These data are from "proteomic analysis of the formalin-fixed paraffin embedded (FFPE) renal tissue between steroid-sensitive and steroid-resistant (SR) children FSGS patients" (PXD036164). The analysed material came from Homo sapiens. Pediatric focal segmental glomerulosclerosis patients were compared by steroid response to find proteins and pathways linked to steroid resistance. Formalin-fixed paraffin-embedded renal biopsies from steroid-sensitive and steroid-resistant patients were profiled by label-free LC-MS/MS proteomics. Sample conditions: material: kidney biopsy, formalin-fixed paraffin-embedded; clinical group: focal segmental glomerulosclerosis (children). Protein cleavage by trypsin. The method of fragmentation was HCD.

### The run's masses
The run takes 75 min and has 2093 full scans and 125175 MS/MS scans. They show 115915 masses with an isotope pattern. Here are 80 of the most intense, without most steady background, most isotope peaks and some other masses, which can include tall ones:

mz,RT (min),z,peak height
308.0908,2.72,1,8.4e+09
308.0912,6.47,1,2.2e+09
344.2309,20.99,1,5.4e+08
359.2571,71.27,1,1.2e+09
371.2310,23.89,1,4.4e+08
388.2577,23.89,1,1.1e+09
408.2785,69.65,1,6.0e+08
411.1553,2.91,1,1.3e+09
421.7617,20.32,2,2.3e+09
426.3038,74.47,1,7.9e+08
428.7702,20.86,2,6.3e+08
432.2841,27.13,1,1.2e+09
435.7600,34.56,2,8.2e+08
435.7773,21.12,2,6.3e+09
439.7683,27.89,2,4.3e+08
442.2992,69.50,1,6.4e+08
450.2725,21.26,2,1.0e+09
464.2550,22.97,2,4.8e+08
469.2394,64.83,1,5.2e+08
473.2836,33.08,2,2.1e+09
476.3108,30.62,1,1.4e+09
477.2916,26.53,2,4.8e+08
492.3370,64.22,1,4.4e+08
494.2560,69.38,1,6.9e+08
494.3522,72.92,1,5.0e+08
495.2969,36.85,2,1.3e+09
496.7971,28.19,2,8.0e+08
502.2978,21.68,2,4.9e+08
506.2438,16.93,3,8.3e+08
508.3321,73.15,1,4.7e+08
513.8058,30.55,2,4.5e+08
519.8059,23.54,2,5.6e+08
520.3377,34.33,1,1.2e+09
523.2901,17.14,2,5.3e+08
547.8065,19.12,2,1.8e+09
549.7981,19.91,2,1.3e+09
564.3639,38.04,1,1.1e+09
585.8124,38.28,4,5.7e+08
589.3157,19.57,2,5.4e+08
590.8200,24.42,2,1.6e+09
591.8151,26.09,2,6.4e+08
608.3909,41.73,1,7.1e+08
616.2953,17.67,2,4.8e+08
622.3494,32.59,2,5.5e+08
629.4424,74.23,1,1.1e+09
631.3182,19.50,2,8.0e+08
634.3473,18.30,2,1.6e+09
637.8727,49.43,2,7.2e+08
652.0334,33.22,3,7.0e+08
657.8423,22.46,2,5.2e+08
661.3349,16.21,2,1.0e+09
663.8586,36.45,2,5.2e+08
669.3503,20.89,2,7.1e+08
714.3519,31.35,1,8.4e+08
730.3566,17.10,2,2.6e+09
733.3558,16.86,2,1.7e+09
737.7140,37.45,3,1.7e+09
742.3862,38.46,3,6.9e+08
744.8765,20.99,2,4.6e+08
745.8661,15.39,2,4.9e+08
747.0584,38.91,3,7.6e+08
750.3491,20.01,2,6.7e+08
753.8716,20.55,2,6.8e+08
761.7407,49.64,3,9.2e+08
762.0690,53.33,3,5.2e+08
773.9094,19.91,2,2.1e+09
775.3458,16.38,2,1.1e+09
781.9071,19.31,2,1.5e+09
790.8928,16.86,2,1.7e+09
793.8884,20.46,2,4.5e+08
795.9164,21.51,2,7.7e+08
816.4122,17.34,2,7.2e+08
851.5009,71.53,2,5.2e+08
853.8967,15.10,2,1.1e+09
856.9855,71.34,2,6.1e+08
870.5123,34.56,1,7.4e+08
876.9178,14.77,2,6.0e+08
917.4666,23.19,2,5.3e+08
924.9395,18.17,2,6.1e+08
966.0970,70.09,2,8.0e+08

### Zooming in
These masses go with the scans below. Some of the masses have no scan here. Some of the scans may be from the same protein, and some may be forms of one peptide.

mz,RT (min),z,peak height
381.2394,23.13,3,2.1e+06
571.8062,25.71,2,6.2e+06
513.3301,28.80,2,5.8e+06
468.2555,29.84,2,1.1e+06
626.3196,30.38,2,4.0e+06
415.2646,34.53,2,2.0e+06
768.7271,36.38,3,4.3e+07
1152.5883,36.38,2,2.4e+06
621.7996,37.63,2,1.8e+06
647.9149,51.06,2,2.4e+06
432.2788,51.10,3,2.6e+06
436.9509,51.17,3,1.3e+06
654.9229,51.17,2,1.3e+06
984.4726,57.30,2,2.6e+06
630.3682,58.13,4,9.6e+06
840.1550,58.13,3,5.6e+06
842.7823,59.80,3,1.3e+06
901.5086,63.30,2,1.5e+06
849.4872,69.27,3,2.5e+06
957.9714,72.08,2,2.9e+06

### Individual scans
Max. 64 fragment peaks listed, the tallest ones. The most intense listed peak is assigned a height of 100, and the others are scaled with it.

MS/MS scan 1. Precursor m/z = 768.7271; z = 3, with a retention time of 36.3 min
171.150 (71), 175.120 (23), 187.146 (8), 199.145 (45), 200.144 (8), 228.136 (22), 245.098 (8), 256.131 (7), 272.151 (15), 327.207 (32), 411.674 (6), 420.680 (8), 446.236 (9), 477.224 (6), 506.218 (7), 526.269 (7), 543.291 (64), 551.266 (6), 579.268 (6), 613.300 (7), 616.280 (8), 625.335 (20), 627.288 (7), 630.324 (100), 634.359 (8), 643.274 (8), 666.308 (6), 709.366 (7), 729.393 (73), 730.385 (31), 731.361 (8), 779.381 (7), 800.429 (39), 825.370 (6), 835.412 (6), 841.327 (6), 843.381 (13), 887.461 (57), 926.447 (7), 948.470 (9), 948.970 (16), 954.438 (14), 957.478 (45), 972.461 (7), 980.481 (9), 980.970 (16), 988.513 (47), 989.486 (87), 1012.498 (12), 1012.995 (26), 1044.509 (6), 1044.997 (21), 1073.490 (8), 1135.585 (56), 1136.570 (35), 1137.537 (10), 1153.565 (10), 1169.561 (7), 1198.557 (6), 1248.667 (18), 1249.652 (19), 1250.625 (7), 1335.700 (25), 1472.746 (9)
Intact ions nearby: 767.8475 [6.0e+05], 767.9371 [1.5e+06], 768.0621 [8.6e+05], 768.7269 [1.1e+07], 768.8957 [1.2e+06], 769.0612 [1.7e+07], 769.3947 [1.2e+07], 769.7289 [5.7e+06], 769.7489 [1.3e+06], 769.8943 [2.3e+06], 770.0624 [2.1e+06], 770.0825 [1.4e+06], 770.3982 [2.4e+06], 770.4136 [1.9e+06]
Assignments: 171.150 (a2) | 175.120 (y1) | 199.145 (b2) | 228.136 (VQ internal) | 245.098 (PM(ox) internal) | 256.131 (SPA internal) | 272.151 (y5++) | 327.207 (b3) | 446.236 (y4) | 526.269 (y5-NH3) | 543.291 (y5) | 613.300 (y6-NH3) | 630.324 (y6) | 729.393 (y7) | 779.381 (b14-H2O++) | 800.429 (y8) | 887.461 (y9) | 957.478 (y18-CH4SO++) | 980.481 (y18-H2O++) | 980.970 (y18-NH3++) | 988.513 (y10) | 989.486 (y18++) | 1044.509 (y19-H2O++) | 1044.997 (y19-NH3++) | 1135.585 (y11) | 1248.667 (y12) | 1335.700 (y13) | 1472.746 (y14)
Call: VVQPM(ox)FNHSIFTSAVSPAAER (prob. 0.99)
Protein: Isoform 2 of Electrogenic sodium bicarbonate cotransporter 1 (SLC4A4, Q9Y6R1-2) (or a close relative)

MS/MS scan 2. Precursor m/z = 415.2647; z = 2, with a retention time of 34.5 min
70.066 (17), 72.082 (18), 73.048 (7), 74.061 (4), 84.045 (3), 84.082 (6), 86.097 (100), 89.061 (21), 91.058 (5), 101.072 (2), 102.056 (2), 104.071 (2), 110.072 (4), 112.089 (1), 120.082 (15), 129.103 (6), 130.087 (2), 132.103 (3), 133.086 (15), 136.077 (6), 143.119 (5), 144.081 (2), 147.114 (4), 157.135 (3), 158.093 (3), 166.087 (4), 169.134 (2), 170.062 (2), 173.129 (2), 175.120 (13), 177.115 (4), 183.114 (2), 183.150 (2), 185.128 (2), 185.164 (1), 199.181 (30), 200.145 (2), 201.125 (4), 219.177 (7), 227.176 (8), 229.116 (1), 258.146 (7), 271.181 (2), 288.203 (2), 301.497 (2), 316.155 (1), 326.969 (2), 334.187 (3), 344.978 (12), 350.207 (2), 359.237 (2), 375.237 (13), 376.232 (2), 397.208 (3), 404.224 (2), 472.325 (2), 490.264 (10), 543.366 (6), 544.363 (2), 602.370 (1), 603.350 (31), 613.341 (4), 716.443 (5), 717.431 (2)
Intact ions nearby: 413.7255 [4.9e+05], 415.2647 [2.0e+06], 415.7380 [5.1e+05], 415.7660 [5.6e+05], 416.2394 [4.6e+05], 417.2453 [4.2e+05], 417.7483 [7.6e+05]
Assignments: 86.097 (immonium L/I) | 112.089 (immonium R-NH3) | 158.093 (y1-NH3) | 173.129 (SL-CO internal) | 175.120 (y1) | 183.114 (SL-H2O internal) | 199.181 (a2) | 201.125 (SL internal) | 227.176 (b2) | 271.181 (y2-NH3) | 288.203 (y2) | 350.207 (y6-NH3++) | 375.237 (y3) | 490.264 (y4) | 603.350 (y5) | 716.443 (y6)
Call: LLLDSLR (prob. 0.98)
Protein: Alpha-1,6-mannosyl-glycoprotein 2-beta-N-acetylglucosaminyltransferase (MGAT2, Q10469)

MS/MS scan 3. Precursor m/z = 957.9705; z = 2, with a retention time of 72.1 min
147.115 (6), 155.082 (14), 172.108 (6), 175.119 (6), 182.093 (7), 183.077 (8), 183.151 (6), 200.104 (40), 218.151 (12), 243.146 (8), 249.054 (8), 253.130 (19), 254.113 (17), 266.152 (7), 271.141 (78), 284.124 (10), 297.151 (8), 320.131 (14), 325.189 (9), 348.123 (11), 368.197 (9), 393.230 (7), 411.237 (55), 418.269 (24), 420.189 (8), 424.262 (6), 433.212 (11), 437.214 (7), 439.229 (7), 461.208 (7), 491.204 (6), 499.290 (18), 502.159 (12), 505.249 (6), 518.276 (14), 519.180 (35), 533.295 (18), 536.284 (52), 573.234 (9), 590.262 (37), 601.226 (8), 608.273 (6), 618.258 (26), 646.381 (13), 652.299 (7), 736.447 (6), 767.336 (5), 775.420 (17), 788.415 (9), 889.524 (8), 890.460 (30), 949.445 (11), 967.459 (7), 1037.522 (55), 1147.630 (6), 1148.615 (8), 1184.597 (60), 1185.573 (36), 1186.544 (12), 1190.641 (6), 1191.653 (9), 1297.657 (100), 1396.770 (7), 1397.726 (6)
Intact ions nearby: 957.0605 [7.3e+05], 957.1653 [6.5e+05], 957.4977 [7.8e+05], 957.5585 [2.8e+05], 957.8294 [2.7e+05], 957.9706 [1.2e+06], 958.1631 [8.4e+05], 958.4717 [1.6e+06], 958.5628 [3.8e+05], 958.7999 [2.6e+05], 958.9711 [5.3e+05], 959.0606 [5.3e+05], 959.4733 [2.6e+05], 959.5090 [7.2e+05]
Assignments: 147.115 (y1) | 172.108 (a2) | 182.093 (b2-H2O) | 183.077 (b2-NH3) | 200.104 (b2) | 218.151 (y2) | 243.146 (a3) | 249.054 (PC(triox) internal) | 253.130 (b3-H2O) | 254.113 (b3-NH3) | 271.141 (b3) | 348.123 (PC(triox)V internal) | 368.197 (b4) | 418.269 (y4) | 437.214 (y8-NH3++) | 461.208 (PC(triox)VL internal) | 502.159 (b5-NH3) | 533.295 (y5) | 590.262 (a6) | 601.226 (b6-NH3) | 608.273 (PC(triox)VLF internal) | 618.258 (b6) | 646.381 (y6) | 775.420 (y7) | 890.460 (y8) | 949.445 (p-NH3++) | 1037.522 (y9) | 1184.597 (y10)
Call: QAAPC(triox)VLFFDELDSIAK (prob. 0.90)
Protein: Transitional endoplasmic reticulum ATPase (VCP, P55072)

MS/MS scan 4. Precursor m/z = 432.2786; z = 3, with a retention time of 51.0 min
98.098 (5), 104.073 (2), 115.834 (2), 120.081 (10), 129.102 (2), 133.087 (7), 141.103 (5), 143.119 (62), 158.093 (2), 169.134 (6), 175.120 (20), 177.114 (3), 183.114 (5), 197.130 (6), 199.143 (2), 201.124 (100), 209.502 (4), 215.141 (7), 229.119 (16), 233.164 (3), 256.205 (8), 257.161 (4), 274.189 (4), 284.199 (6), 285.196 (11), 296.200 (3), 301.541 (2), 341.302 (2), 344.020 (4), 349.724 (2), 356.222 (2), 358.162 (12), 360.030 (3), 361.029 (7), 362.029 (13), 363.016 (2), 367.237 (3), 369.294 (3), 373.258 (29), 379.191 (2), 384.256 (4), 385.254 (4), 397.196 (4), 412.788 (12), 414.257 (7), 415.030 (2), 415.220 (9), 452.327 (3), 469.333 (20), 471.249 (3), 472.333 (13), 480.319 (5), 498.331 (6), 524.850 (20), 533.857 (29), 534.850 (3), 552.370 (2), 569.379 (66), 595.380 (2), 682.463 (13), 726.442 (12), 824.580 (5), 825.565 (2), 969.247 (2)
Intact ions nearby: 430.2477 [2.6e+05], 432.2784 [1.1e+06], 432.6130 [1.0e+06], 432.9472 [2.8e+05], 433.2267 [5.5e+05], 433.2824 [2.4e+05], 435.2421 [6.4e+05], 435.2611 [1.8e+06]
Assignments: 158.093 (y1-NH3) | 169.134 (PV-CO internal) | 175.120 (y1) | 197.130 (PV internal) | 199.143 (VV internal) | 201.124 (a2) | 229.119 (b2) | 256.205 (IK(me) internal) | 257.161 (y2-NH3) | 274.189 (y2) | 285.196 (y5++) | 296.200 (PVV internal) | 356.222 (LEI internal) | 358.162 (b3) | 373.258 (y3) | 412.788 (y7++) | 452.327 (K(me)IPV internal) | 469.333 (y8++) | 471.249 (b4) | 472.333 (y4) | 498.331 (LEIK(me) internal) | 524.850 (y9-H2O++) | 533.857 (y9++) | 569.379 (y5) | 682.463 (y6) | 726.442 (b6) | 824.580 (y7)
Call: DLEIK(me)IPVVVR (prob. 0.90)
Protein: Succinate--CoA ligase [ADP-forming] subunit beta, mitochondrial (SUCLA2, Q9P2R7)

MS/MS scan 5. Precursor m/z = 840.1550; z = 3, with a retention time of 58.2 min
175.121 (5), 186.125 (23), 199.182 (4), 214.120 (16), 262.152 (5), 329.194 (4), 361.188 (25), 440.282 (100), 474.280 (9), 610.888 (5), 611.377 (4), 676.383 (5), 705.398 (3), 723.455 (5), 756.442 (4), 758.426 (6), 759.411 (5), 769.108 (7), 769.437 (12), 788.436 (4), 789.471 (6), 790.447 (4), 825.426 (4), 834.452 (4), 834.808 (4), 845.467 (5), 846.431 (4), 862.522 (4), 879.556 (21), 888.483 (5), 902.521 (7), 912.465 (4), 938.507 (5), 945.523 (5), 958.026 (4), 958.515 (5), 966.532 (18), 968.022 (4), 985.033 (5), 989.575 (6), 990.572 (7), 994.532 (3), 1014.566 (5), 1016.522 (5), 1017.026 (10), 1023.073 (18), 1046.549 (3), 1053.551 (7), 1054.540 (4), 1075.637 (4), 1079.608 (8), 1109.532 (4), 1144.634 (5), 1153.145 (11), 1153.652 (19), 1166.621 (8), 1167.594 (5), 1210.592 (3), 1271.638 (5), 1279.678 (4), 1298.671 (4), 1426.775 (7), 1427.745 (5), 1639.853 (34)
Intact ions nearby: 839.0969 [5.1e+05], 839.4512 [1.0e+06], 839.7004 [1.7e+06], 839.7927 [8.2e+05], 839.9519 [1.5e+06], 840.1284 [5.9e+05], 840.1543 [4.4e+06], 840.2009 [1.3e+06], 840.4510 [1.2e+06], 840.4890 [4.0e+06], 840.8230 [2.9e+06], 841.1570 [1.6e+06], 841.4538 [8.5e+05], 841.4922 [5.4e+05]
Assignments: 175.121 (y1) | 186.125 (a2) | 214.120 (b2) | 329.194 (y3) | 361.188 (b3) | 440.282 (y8++) | 474.280 (b4) | 610.888 (y11++) | 769.108 (y21+++) | 769.437 (y21+++ isotope) | 862.522 (y8-NH3) | 879.556 (y8) | 902.521 (y16++) | 958.026 (y18-NH3++) | 966.532 (y18++) | 1014.566 (y19-NH3++) | 1023.073 (y19++) | 1079.608 (y20++) | 1144.634 (y21-NH3++) | 1153.145 (y21++) | 1153.652 (y21++ isotope) | 1166.621 (b11-NH3) | 1298.671 (b12) | 1639.853 (b15)
Call: NVFIIGATNRPDIIDPAILRPGR (prob. 0.90)
Protein: Transitional endoplasmic reticulum ATPase (VCP, P55072)

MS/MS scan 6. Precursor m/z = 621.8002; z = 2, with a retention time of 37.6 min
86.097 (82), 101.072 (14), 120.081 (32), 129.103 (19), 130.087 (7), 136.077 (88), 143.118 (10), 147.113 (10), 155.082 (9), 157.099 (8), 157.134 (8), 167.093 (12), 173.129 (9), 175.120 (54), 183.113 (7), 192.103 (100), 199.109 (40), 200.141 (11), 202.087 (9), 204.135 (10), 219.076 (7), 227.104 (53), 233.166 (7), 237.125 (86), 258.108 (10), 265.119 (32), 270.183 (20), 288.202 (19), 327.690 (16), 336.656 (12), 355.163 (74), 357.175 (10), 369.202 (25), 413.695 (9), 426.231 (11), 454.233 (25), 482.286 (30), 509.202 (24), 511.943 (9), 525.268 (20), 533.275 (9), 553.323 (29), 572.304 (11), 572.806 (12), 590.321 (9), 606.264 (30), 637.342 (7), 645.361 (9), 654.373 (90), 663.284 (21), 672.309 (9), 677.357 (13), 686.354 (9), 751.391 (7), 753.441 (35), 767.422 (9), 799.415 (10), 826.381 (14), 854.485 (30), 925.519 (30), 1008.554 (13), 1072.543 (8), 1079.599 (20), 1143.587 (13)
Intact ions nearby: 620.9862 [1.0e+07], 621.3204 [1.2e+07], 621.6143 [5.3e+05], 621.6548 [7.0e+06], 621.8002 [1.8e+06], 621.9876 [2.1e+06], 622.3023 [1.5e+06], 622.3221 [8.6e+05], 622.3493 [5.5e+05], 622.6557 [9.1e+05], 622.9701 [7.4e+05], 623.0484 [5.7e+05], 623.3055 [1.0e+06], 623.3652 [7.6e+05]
Assignments: 86.097 (immonium L/I) | 120.081 (immonium F) | 129.103 (a2) | 130.087 (y1-NH3) | 136.077 (immonium Y) | 147.113 (y1) | 157.099 (b2) | 204.135 (y2) | 270.183 (b3) | 509.202 (y5) | 606.264 (y6) | 637.342 (b6) | 663.284 (y7)
Call: GVLFYGPPGC(triox)GK (prob. 0.70)
Protein: Transitional endoplasmic reticulum ATPase (VCP, P55072), if the peptide is right

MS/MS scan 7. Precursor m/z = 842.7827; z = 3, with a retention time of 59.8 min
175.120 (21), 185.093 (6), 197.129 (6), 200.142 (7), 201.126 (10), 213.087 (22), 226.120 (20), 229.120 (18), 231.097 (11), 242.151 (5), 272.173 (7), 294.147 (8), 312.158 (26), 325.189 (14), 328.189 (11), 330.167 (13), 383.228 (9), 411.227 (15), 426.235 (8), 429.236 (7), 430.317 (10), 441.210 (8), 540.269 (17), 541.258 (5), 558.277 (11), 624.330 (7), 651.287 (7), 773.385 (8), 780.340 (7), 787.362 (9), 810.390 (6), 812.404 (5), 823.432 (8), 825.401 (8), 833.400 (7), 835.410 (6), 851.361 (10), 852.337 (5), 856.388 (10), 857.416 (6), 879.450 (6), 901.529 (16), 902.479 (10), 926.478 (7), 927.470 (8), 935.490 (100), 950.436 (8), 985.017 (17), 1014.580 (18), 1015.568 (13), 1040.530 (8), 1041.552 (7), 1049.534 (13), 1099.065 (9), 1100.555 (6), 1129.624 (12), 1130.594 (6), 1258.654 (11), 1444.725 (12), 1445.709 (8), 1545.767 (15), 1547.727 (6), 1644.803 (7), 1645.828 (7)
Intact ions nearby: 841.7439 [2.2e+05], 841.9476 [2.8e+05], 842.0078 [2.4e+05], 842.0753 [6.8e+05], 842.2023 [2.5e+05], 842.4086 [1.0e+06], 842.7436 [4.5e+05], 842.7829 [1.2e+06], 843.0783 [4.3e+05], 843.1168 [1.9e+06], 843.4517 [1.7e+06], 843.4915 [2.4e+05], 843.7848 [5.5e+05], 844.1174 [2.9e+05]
Assignments: 175.120 (y1) | 197.129 (VP internal) | 213.087 (b2-H2O) | 226.120 (PQ internal) | 231.097 (b2) | 312.158 (b3-H2O) | 328.189 (VVE internal) | 330.167 (b3) | 411.227 (b4-H2O) | 426.235 (PQVT internal) | 429.236 (b4) | 430.317 (y3) | 540.269 (b5-H2O) | 558.277 (b5) | 773.385 (y13++) | 926.478 (y16-H2O++) | 935.490 (y16++) | 985.017 (y17++) | 1014.580 (y9) | 1040.530 (y18-H2O++) | 1049.534 (y18++) | 1099.065 (y19++) | 1129.624 (y10) | 1258.654 (y11) | 1444.725 (y12) | 1545.767 (y13)
Call: ETVVEVPQVTWEDIGGLEDVK(me2)R (prob. 0.85)
Protein: Transitional endoplasmic reticulum ATPase (VCP, P55072)

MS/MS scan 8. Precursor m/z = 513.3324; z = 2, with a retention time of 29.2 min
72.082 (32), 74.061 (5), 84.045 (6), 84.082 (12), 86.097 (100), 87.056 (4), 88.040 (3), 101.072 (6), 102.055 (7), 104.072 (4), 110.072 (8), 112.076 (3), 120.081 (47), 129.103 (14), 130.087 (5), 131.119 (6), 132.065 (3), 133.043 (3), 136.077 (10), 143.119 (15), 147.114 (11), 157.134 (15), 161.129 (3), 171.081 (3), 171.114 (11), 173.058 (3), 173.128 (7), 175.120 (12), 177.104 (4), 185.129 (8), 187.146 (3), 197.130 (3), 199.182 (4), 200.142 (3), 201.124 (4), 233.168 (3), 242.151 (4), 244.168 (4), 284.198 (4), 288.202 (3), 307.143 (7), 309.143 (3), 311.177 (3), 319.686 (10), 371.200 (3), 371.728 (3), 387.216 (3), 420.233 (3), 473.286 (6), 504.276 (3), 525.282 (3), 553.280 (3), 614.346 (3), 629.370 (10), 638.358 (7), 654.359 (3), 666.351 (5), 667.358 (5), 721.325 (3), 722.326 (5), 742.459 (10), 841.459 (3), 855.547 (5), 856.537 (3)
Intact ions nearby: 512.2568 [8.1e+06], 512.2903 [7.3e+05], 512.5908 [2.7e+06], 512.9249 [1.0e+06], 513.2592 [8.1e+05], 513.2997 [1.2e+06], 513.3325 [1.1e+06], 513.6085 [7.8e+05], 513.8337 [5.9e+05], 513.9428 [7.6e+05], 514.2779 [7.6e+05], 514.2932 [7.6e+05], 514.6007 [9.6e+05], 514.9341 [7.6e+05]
Assignments: 72.082 (immonium V) | 86.097 (immonium L/I) | 87.056 (immonium N) | 143.119 (a2) | 157.134 (AI-CO internal) | 171.114 (b2) | 175.120 (y1) | 185.129 (AI internal) | 284.198 (b3) | 288.202 (y2) | 371.728 (y6++) | 473.286 (y4) | 629.370 (y5) | 742.459 (y6) | 855.547 (y7)
Call: VAILK(fo)ANLR (prob. 0.90)
Protein: Transitional endoplasmic reticulum ATPase (VCP, P55072)

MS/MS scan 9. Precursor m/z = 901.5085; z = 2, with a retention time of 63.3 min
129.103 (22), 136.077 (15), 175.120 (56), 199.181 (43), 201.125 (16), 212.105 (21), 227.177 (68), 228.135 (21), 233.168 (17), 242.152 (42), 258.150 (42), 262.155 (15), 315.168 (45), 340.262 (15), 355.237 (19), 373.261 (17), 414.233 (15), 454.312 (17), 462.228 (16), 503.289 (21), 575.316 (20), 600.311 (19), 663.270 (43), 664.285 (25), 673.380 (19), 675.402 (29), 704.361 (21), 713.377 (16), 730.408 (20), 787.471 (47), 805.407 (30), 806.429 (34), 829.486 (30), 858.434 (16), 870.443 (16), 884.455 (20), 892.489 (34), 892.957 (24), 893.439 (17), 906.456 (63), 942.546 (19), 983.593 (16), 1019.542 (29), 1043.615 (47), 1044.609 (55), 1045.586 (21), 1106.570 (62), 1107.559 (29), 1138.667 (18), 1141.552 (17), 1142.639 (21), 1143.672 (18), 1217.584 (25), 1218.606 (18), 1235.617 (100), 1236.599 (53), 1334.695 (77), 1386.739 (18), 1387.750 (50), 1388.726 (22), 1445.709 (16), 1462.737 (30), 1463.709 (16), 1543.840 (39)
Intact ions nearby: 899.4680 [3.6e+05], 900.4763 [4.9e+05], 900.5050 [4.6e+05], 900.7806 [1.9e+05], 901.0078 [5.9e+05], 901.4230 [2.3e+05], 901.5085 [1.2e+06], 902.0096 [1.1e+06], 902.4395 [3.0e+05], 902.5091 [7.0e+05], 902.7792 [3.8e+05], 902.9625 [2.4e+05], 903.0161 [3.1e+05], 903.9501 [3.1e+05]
Assignments: 175.120 (y1) | 199.181 (a2) | 227.177 (b2) | 340.262 (b3) | 355.237 (LLQ internal) | 462.228 (y4) | 575.316 (y5) | 704.361 (y6) | 805.407 (y7) | 892.489 (p-H2O++) | 906.456 (y8) | 1019.542 (y9) | 1106.570 (y10) | 1235.617 (y11) | 1334.695 (y12) | 1445.709 (y13-NH3) | 1462.737 (y13)
Call: LLLQVESLTTELSAER (prob. 0.99)
Protein: Myosin-14 (MYH14, Q7Z406)

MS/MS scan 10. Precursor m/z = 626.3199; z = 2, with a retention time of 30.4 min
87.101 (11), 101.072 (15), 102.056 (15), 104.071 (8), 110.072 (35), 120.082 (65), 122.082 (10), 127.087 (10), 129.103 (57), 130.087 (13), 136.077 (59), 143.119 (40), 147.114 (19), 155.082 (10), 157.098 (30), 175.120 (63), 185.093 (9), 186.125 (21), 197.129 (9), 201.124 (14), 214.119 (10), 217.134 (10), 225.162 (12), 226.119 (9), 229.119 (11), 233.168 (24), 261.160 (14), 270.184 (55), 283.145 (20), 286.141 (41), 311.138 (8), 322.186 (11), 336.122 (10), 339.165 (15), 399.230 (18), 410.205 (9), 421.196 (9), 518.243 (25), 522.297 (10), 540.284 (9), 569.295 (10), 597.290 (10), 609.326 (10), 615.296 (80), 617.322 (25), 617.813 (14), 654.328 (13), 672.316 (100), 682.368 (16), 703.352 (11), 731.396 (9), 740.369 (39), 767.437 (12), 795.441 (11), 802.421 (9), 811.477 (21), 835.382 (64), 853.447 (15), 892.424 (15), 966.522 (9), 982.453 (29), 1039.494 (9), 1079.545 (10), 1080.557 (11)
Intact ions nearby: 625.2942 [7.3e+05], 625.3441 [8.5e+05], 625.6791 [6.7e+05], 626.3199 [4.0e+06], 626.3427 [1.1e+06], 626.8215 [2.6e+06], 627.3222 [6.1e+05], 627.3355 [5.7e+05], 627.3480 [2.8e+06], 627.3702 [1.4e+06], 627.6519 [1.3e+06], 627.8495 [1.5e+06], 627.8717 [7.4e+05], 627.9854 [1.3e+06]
Assignments: 120.082 (immonium F) | 127.087 (GP-CO internal) | 129.103 (a2) | 130.087 (y1-NH3) | 136.077 (immonium Y) | 147.114 (y1) | 155.082 (GP internal) | 157.098 (b2) | 186.125 (y2-H2O) | 233.168 (LF-CO internal) | 261.160 (LF internal) | 270.184 (b3) | 283.145 (FY-CO internal) | 311.138 (FY internal) | 518.243 (y5) | 615.296 (y6) | 672.316 (y7) | 835.382 (y8) | 982.453 (y9)
Call: GVLFYGPPGC(cam)GK (prob. 0.99)
Protein: Transitional endoplasmic reticulum ATPase (VCP, P55072)

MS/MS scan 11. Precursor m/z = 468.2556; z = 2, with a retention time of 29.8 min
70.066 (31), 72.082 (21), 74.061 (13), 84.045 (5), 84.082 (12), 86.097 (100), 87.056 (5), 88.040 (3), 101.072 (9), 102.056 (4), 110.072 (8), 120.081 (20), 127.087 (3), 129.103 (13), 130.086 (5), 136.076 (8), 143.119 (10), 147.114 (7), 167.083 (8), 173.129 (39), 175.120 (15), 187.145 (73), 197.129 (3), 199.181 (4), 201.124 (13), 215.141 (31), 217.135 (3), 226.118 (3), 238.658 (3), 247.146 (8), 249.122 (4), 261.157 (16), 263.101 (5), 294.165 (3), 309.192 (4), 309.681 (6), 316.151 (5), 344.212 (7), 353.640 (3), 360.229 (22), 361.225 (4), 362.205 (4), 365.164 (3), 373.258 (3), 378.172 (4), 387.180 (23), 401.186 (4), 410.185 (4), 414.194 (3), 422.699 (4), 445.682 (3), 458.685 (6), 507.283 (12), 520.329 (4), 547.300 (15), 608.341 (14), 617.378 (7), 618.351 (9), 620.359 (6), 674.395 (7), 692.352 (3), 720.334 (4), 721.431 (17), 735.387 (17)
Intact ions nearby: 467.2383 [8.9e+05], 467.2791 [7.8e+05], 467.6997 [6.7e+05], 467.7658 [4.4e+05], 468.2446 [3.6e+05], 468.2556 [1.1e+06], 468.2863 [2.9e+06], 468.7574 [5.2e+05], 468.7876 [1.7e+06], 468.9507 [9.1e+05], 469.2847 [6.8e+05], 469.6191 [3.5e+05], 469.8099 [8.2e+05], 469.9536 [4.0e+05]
Assignments: 86.097 (immonium L/I) | 87.056 (immonium N) | 88.040 (immonium D) | 120.081 (immonium F) | 173.129 (a2) | 175.120 (y1) | 201.124 (b2) | 316.151 (b3) | 620.359 (y5) | 735.387 (y6)
Call: SLDINAFR (prob. 0.85)
Protein: Stromal membrane-associated protein 2 (SMAP2, Q8WU79)
Likely also present: HRPLNLGPFVVR (3+), giving 373.258 (y3) | 520.329 (y4) | 617.378 (y5) | 618.351 (b5)

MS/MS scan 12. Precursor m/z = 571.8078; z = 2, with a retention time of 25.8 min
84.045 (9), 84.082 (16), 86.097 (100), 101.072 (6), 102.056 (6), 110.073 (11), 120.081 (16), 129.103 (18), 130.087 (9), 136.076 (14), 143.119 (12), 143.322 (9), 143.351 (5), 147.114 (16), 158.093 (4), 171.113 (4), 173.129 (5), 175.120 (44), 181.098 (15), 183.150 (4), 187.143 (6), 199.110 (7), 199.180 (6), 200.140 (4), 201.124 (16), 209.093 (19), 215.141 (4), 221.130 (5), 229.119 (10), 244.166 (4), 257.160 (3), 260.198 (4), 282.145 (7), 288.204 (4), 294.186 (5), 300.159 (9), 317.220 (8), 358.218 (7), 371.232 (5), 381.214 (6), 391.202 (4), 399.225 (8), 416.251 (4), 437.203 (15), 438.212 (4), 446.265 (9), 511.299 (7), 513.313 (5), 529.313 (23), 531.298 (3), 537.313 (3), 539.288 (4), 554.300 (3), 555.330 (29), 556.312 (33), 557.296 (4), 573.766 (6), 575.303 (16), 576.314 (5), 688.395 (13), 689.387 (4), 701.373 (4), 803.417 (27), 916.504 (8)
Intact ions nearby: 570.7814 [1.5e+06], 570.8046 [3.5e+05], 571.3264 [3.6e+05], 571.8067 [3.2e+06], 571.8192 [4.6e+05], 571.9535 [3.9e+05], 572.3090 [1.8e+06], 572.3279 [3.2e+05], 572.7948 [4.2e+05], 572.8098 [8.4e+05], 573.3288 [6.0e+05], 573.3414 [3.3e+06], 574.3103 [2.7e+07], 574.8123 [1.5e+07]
Assignments: 84.045 (immonium E-H2O) | 84.082 (immonium K-NH3) | 86.097 (immonium L/I) | 102.056 (a1) | 129.103 (y1-H2O) | 130.087 (y1-NH3) | 147.114 (y1) | 199.110 (a2) | 209.093 (b2-H2O) | 260.198 (y2) | 282.145 (EGI-H2O internal) | 300.159 (EGI internal) | 317.220 (y3) | 437.203 (b4-H2O) | 446.265 (y4) | 557.296 (y5-H2O) | 575.303 (y5) | 688.395 (y6) | 803.417 (y7) | 916.504 (y8)
Call: EPIDIEEGIK (prob. 0.99)
Protein: Succinate--CoA ligase [ADP-forming] subunit beta, mitochondrial (SUCLA2, Q9P2R7)

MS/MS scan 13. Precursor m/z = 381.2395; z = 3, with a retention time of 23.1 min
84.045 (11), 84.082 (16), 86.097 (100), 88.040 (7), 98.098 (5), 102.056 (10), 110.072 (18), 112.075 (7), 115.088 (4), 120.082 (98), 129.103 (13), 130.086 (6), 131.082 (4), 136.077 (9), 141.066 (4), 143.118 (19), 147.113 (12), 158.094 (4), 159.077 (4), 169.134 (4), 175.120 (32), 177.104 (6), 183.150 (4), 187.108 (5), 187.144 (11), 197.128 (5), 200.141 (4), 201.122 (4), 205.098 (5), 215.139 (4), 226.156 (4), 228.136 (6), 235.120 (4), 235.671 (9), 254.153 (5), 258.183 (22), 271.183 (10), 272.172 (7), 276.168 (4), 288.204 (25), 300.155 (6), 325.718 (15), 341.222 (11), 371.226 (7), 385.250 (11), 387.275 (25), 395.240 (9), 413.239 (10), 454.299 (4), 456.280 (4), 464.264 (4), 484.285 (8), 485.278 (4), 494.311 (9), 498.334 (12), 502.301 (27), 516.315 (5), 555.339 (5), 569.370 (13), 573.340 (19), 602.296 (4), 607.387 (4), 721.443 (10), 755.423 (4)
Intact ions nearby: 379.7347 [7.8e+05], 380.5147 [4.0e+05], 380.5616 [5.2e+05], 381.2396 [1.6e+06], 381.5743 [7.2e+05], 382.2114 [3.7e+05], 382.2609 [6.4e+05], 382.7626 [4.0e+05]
Assignments: 84.045 (immonium E-H2O) | 86.097 (immonium L/I) | 102.056 (immonium E) | 158.094 (y1-NH3) | 175.120 (y1) | 288.204 (y2) | 300.155 (GLE internal) | 387.275 (y3) | 413.239 (AEVL internal) | 516.315 (y4) | 555.339 (b5) | 755.423 (b7)
Call: LK(me)GLEAEVLR (prob. 0.65) or LKGLE(me)AEVLR (prob. 0.20)
Protein: Myosin-14 (MYH14, Q7Z406)

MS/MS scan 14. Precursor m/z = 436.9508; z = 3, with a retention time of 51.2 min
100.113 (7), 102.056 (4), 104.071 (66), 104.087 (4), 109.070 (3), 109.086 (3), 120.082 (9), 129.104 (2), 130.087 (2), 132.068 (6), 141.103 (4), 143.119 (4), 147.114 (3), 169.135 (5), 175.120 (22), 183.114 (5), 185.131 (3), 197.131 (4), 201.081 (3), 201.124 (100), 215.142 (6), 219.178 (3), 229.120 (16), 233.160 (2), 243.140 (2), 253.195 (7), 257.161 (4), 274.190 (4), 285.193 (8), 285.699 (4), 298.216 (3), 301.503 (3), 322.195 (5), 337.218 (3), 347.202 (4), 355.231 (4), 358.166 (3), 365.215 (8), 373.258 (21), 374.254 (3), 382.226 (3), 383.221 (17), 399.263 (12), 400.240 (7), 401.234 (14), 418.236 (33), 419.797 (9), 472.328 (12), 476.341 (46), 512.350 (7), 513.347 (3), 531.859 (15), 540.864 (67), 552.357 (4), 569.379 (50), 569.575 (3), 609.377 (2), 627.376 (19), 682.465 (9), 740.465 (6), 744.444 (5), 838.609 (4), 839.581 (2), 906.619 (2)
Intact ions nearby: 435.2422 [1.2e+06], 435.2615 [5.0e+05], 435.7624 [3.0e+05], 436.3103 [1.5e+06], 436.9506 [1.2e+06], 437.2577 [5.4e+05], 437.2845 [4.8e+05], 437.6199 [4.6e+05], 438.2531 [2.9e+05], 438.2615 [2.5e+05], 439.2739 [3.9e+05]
Compared with scan 4, this peptide measures about 14.02 Da heavier. Recurring here: that scan's b3, y1, y2, y3, y4, y5, y5++ and y6. Moved by the same mass, divided by the ion's charge: scan 4's b6 to 740.465, y7++ to 419.797, y8++ to 476.341, y9++ to 540.864.
Assignments: 102.056 (immonium E) | 169.135 (PV-CO internal) | 175.120 (y1) | 197.131 (PV internal) | 201.124 (a2) | 229.120 (b2) | 257.161 (y2-NH3) | 274.190 (y2) | 285.193 (y5++) | 298.216 (VVV internal) | 358.166 (b3) | 373.258 (y3) | 399.263 (EIK(me2) internal) | 419.797 (y7++) | 472.328 (y4) | 476.341 (y8++) | 512.350 (LEIK(me2) internal) | 531.859 (y9-H2O++) | 540.864 (y9++) | 552.357 (y5-NH3) | 569.379 (y5) | 627.376 (b5) | 682.465 (y6) | 740.465 (b6)
Call: DLEIK(me2)IPVVVR (prob. 0.90)
Protein: Succinate--CoA ligase [ADP-forming] subunit beta, mitochondrial (SUCLA2, Q9P2R7)

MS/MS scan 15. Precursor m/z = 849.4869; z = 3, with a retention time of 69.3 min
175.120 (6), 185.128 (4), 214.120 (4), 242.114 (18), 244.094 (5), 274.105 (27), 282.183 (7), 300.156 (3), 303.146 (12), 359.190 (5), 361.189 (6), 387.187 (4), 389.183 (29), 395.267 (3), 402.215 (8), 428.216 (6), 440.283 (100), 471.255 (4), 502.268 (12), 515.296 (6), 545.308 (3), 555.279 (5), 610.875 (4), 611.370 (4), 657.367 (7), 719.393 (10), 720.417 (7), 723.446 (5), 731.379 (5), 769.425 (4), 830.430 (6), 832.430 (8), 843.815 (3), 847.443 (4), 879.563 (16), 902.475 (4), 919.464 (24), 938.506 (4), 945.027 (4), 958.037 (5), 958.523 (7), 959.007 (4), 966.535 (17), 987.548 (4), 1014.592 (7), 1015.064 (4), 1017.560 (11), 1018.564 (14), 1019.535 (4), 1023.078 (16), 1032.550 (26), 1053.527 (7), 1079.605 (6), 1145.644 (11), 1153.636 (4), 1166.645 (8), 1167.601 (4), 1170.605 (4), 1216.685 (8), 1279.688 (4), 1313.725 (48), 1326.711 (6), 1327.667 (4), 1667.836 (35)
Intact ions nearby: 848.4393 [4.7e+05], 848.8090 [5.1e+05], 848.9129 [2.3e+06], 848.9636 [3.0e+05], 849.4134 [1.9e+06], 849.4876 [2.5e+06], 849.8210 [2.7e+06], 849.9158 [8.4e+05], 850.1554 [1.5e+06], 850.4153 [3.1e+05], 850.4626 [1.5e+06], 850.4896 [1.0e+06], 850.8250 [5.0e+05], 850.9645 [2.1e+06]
Assignments: 175.120 (y1) | 214.120 (a2) | 242.114 (b2) | 282.183 (PAI internal) | 361.189 (a3) | 389.183 (b3) | 395.267 (PAIL internal) | 440.283 (y8++) | 502.268 (b4) | 610.875 (y11++) | 843.815 (p-NH3+++) | 879.563 (y8) | 958.037 (y18-NH3++) | 966.535 (y18++) | 1023.078 (y19++) | 1079.605 (y20++)
Call: (fo)-NVFIIGATNRPDIIDPAILRPGR (prob. 0.40)
Protein: Transitional endoplasmic reticulum ATPase (VCP, P55072), if the peptide is right

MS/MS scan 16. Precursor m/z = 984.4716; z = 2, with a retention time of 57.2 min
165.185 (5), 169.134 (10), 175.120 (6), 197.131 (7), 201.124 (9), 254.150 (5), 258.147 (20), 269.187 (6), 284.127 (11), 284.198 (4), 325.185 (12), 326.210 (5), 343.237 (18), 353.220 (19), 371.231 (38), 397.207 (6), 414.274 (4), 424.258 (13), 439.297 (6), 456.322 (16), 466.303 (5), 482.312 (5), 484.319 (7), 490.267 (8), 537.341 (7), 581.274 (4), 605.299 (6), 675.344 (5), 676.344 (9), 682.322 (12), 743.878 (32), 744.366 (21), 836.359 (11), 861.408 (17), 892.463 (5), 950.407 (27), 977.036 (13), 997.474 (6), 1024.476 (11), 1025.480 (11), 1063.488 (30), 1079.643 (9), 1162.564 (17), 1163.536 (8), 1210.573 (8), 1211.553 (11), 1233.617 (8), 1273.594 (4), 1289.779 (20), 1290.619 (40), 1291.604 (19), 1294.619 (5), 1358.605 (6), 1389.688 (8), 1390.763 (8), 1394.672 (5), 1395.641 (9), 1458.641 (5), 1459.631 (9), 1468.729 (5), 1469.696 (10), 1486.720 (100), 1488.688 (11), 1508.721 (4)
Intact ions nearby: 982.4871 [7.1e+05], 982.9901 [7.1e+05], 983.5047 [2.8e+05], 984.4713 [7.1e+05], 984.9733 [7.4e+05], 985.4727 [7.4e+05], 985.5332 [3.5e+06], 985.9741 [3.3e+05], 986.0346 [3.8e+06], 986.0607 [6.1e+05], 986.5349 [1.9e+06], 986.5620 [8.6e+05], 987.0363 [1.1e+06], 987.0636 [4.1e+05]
Assignments: 175.120 (y1) | 284.127 (b3) | 397.207 (b4) | 675.344 (y6) | 861.408 (y8) | 1458.641 (y12)
Call: GPELLTM(diox)WFGESEANVR (prob. 0.35) or GPELLTMW(diox)FGESEANVR (prob. 0.05)
Protein: Transitional endoplasmic reticulum ATPase (VCP, P55072), if the peptide is right

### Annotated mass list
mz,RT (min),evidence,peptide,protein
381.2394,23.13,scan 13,LK(me)GLEAEVLR (site uncertain),MYH14
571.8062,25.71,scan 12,EPIDIEEGIK,SUCLA2
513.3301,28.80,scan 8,VAILK(fo)ANLR,VCP
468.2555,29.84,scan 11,SLDINAFR,SMAP2
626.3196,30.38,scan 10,GVLFYGPPGC(cam)GK,VCP
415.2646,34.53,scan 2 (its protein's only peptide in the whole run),LLLDSLR,MGAT2 (rests on one peptide)
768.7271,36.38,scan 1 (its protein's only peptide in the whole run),VVQPM(ox)FNHSIFTSAVSPAAER,SLC4A4 (or a close relative) (rests on one peptide)
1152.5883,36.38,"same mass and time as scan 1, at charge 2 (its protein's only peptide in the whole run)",VVQPM(ox)FNHSIFTSAVSPAAER,SLC4A4 (or a close relative) (rests on one peptide)
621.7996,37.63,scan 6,GVLFYGPPGC(triox)GK (uncertain),"VCP, if the peptide is right"
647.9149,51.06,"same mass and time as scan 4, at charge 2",DLEIK(me)IPVVVR,SUCLA2
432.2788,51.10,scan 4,DLEIK(me)IPVVVR,SUCLA2
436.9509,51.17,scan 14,DLEIK(me2)IPVVVR,SUCLA2
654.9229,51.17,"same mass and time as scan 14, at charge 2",DLEIK(me2)IPVVVR,SUCLA2
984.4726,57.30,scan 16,GPELLTM(diox)WFGESEANVR (only a guess),"VCP, if the peptide is right"
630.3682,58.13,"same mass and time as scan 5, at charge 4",NVFIIGATNRPDIIDPAILRPGR,VCP
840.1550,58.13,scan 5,NVFIIGATNRPDIIDPAILRPGR,VCP
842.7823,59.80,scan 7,ETVVEVPQVTWEDIGGLEDVK(me2)R,VCP
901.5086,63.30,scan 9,LLLQVESLTTELSAER,MYH14
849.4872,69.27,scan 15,(fo)-NVFIIGATNRPDIIDPAILRPGR (only a guess),"VCP, if the peptide is right"
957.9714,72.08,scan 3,QAAPC(triox)VLFFDELDSIAK,VCP

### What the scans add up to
- Scans 3, 5, 7, 8 and 10: 5 peptides of Transitional endoplasmic reticulum ATPase (VCP, P55072). These scans cover residues 466-487, 513-524, 568-584, 616-638 and 654-662 of its 806 residues. Scans 6, 15 and 16 may belong here too.
- Scans 4, 12 and 14: 2 peptides of Succinate--CoA ligase [ADP-forming] subunit beta, mitochondrial (SUCLA2, Q9P2R7). These scans cover residues 206-215 and 397-407 of its 463 residues.
- Scans 9 and 13: 2 peptides of Myosin-14 (MYH14, Q7Z406). These scans cover residues 1699-1708 and 1779-1794 of its 1995 residues.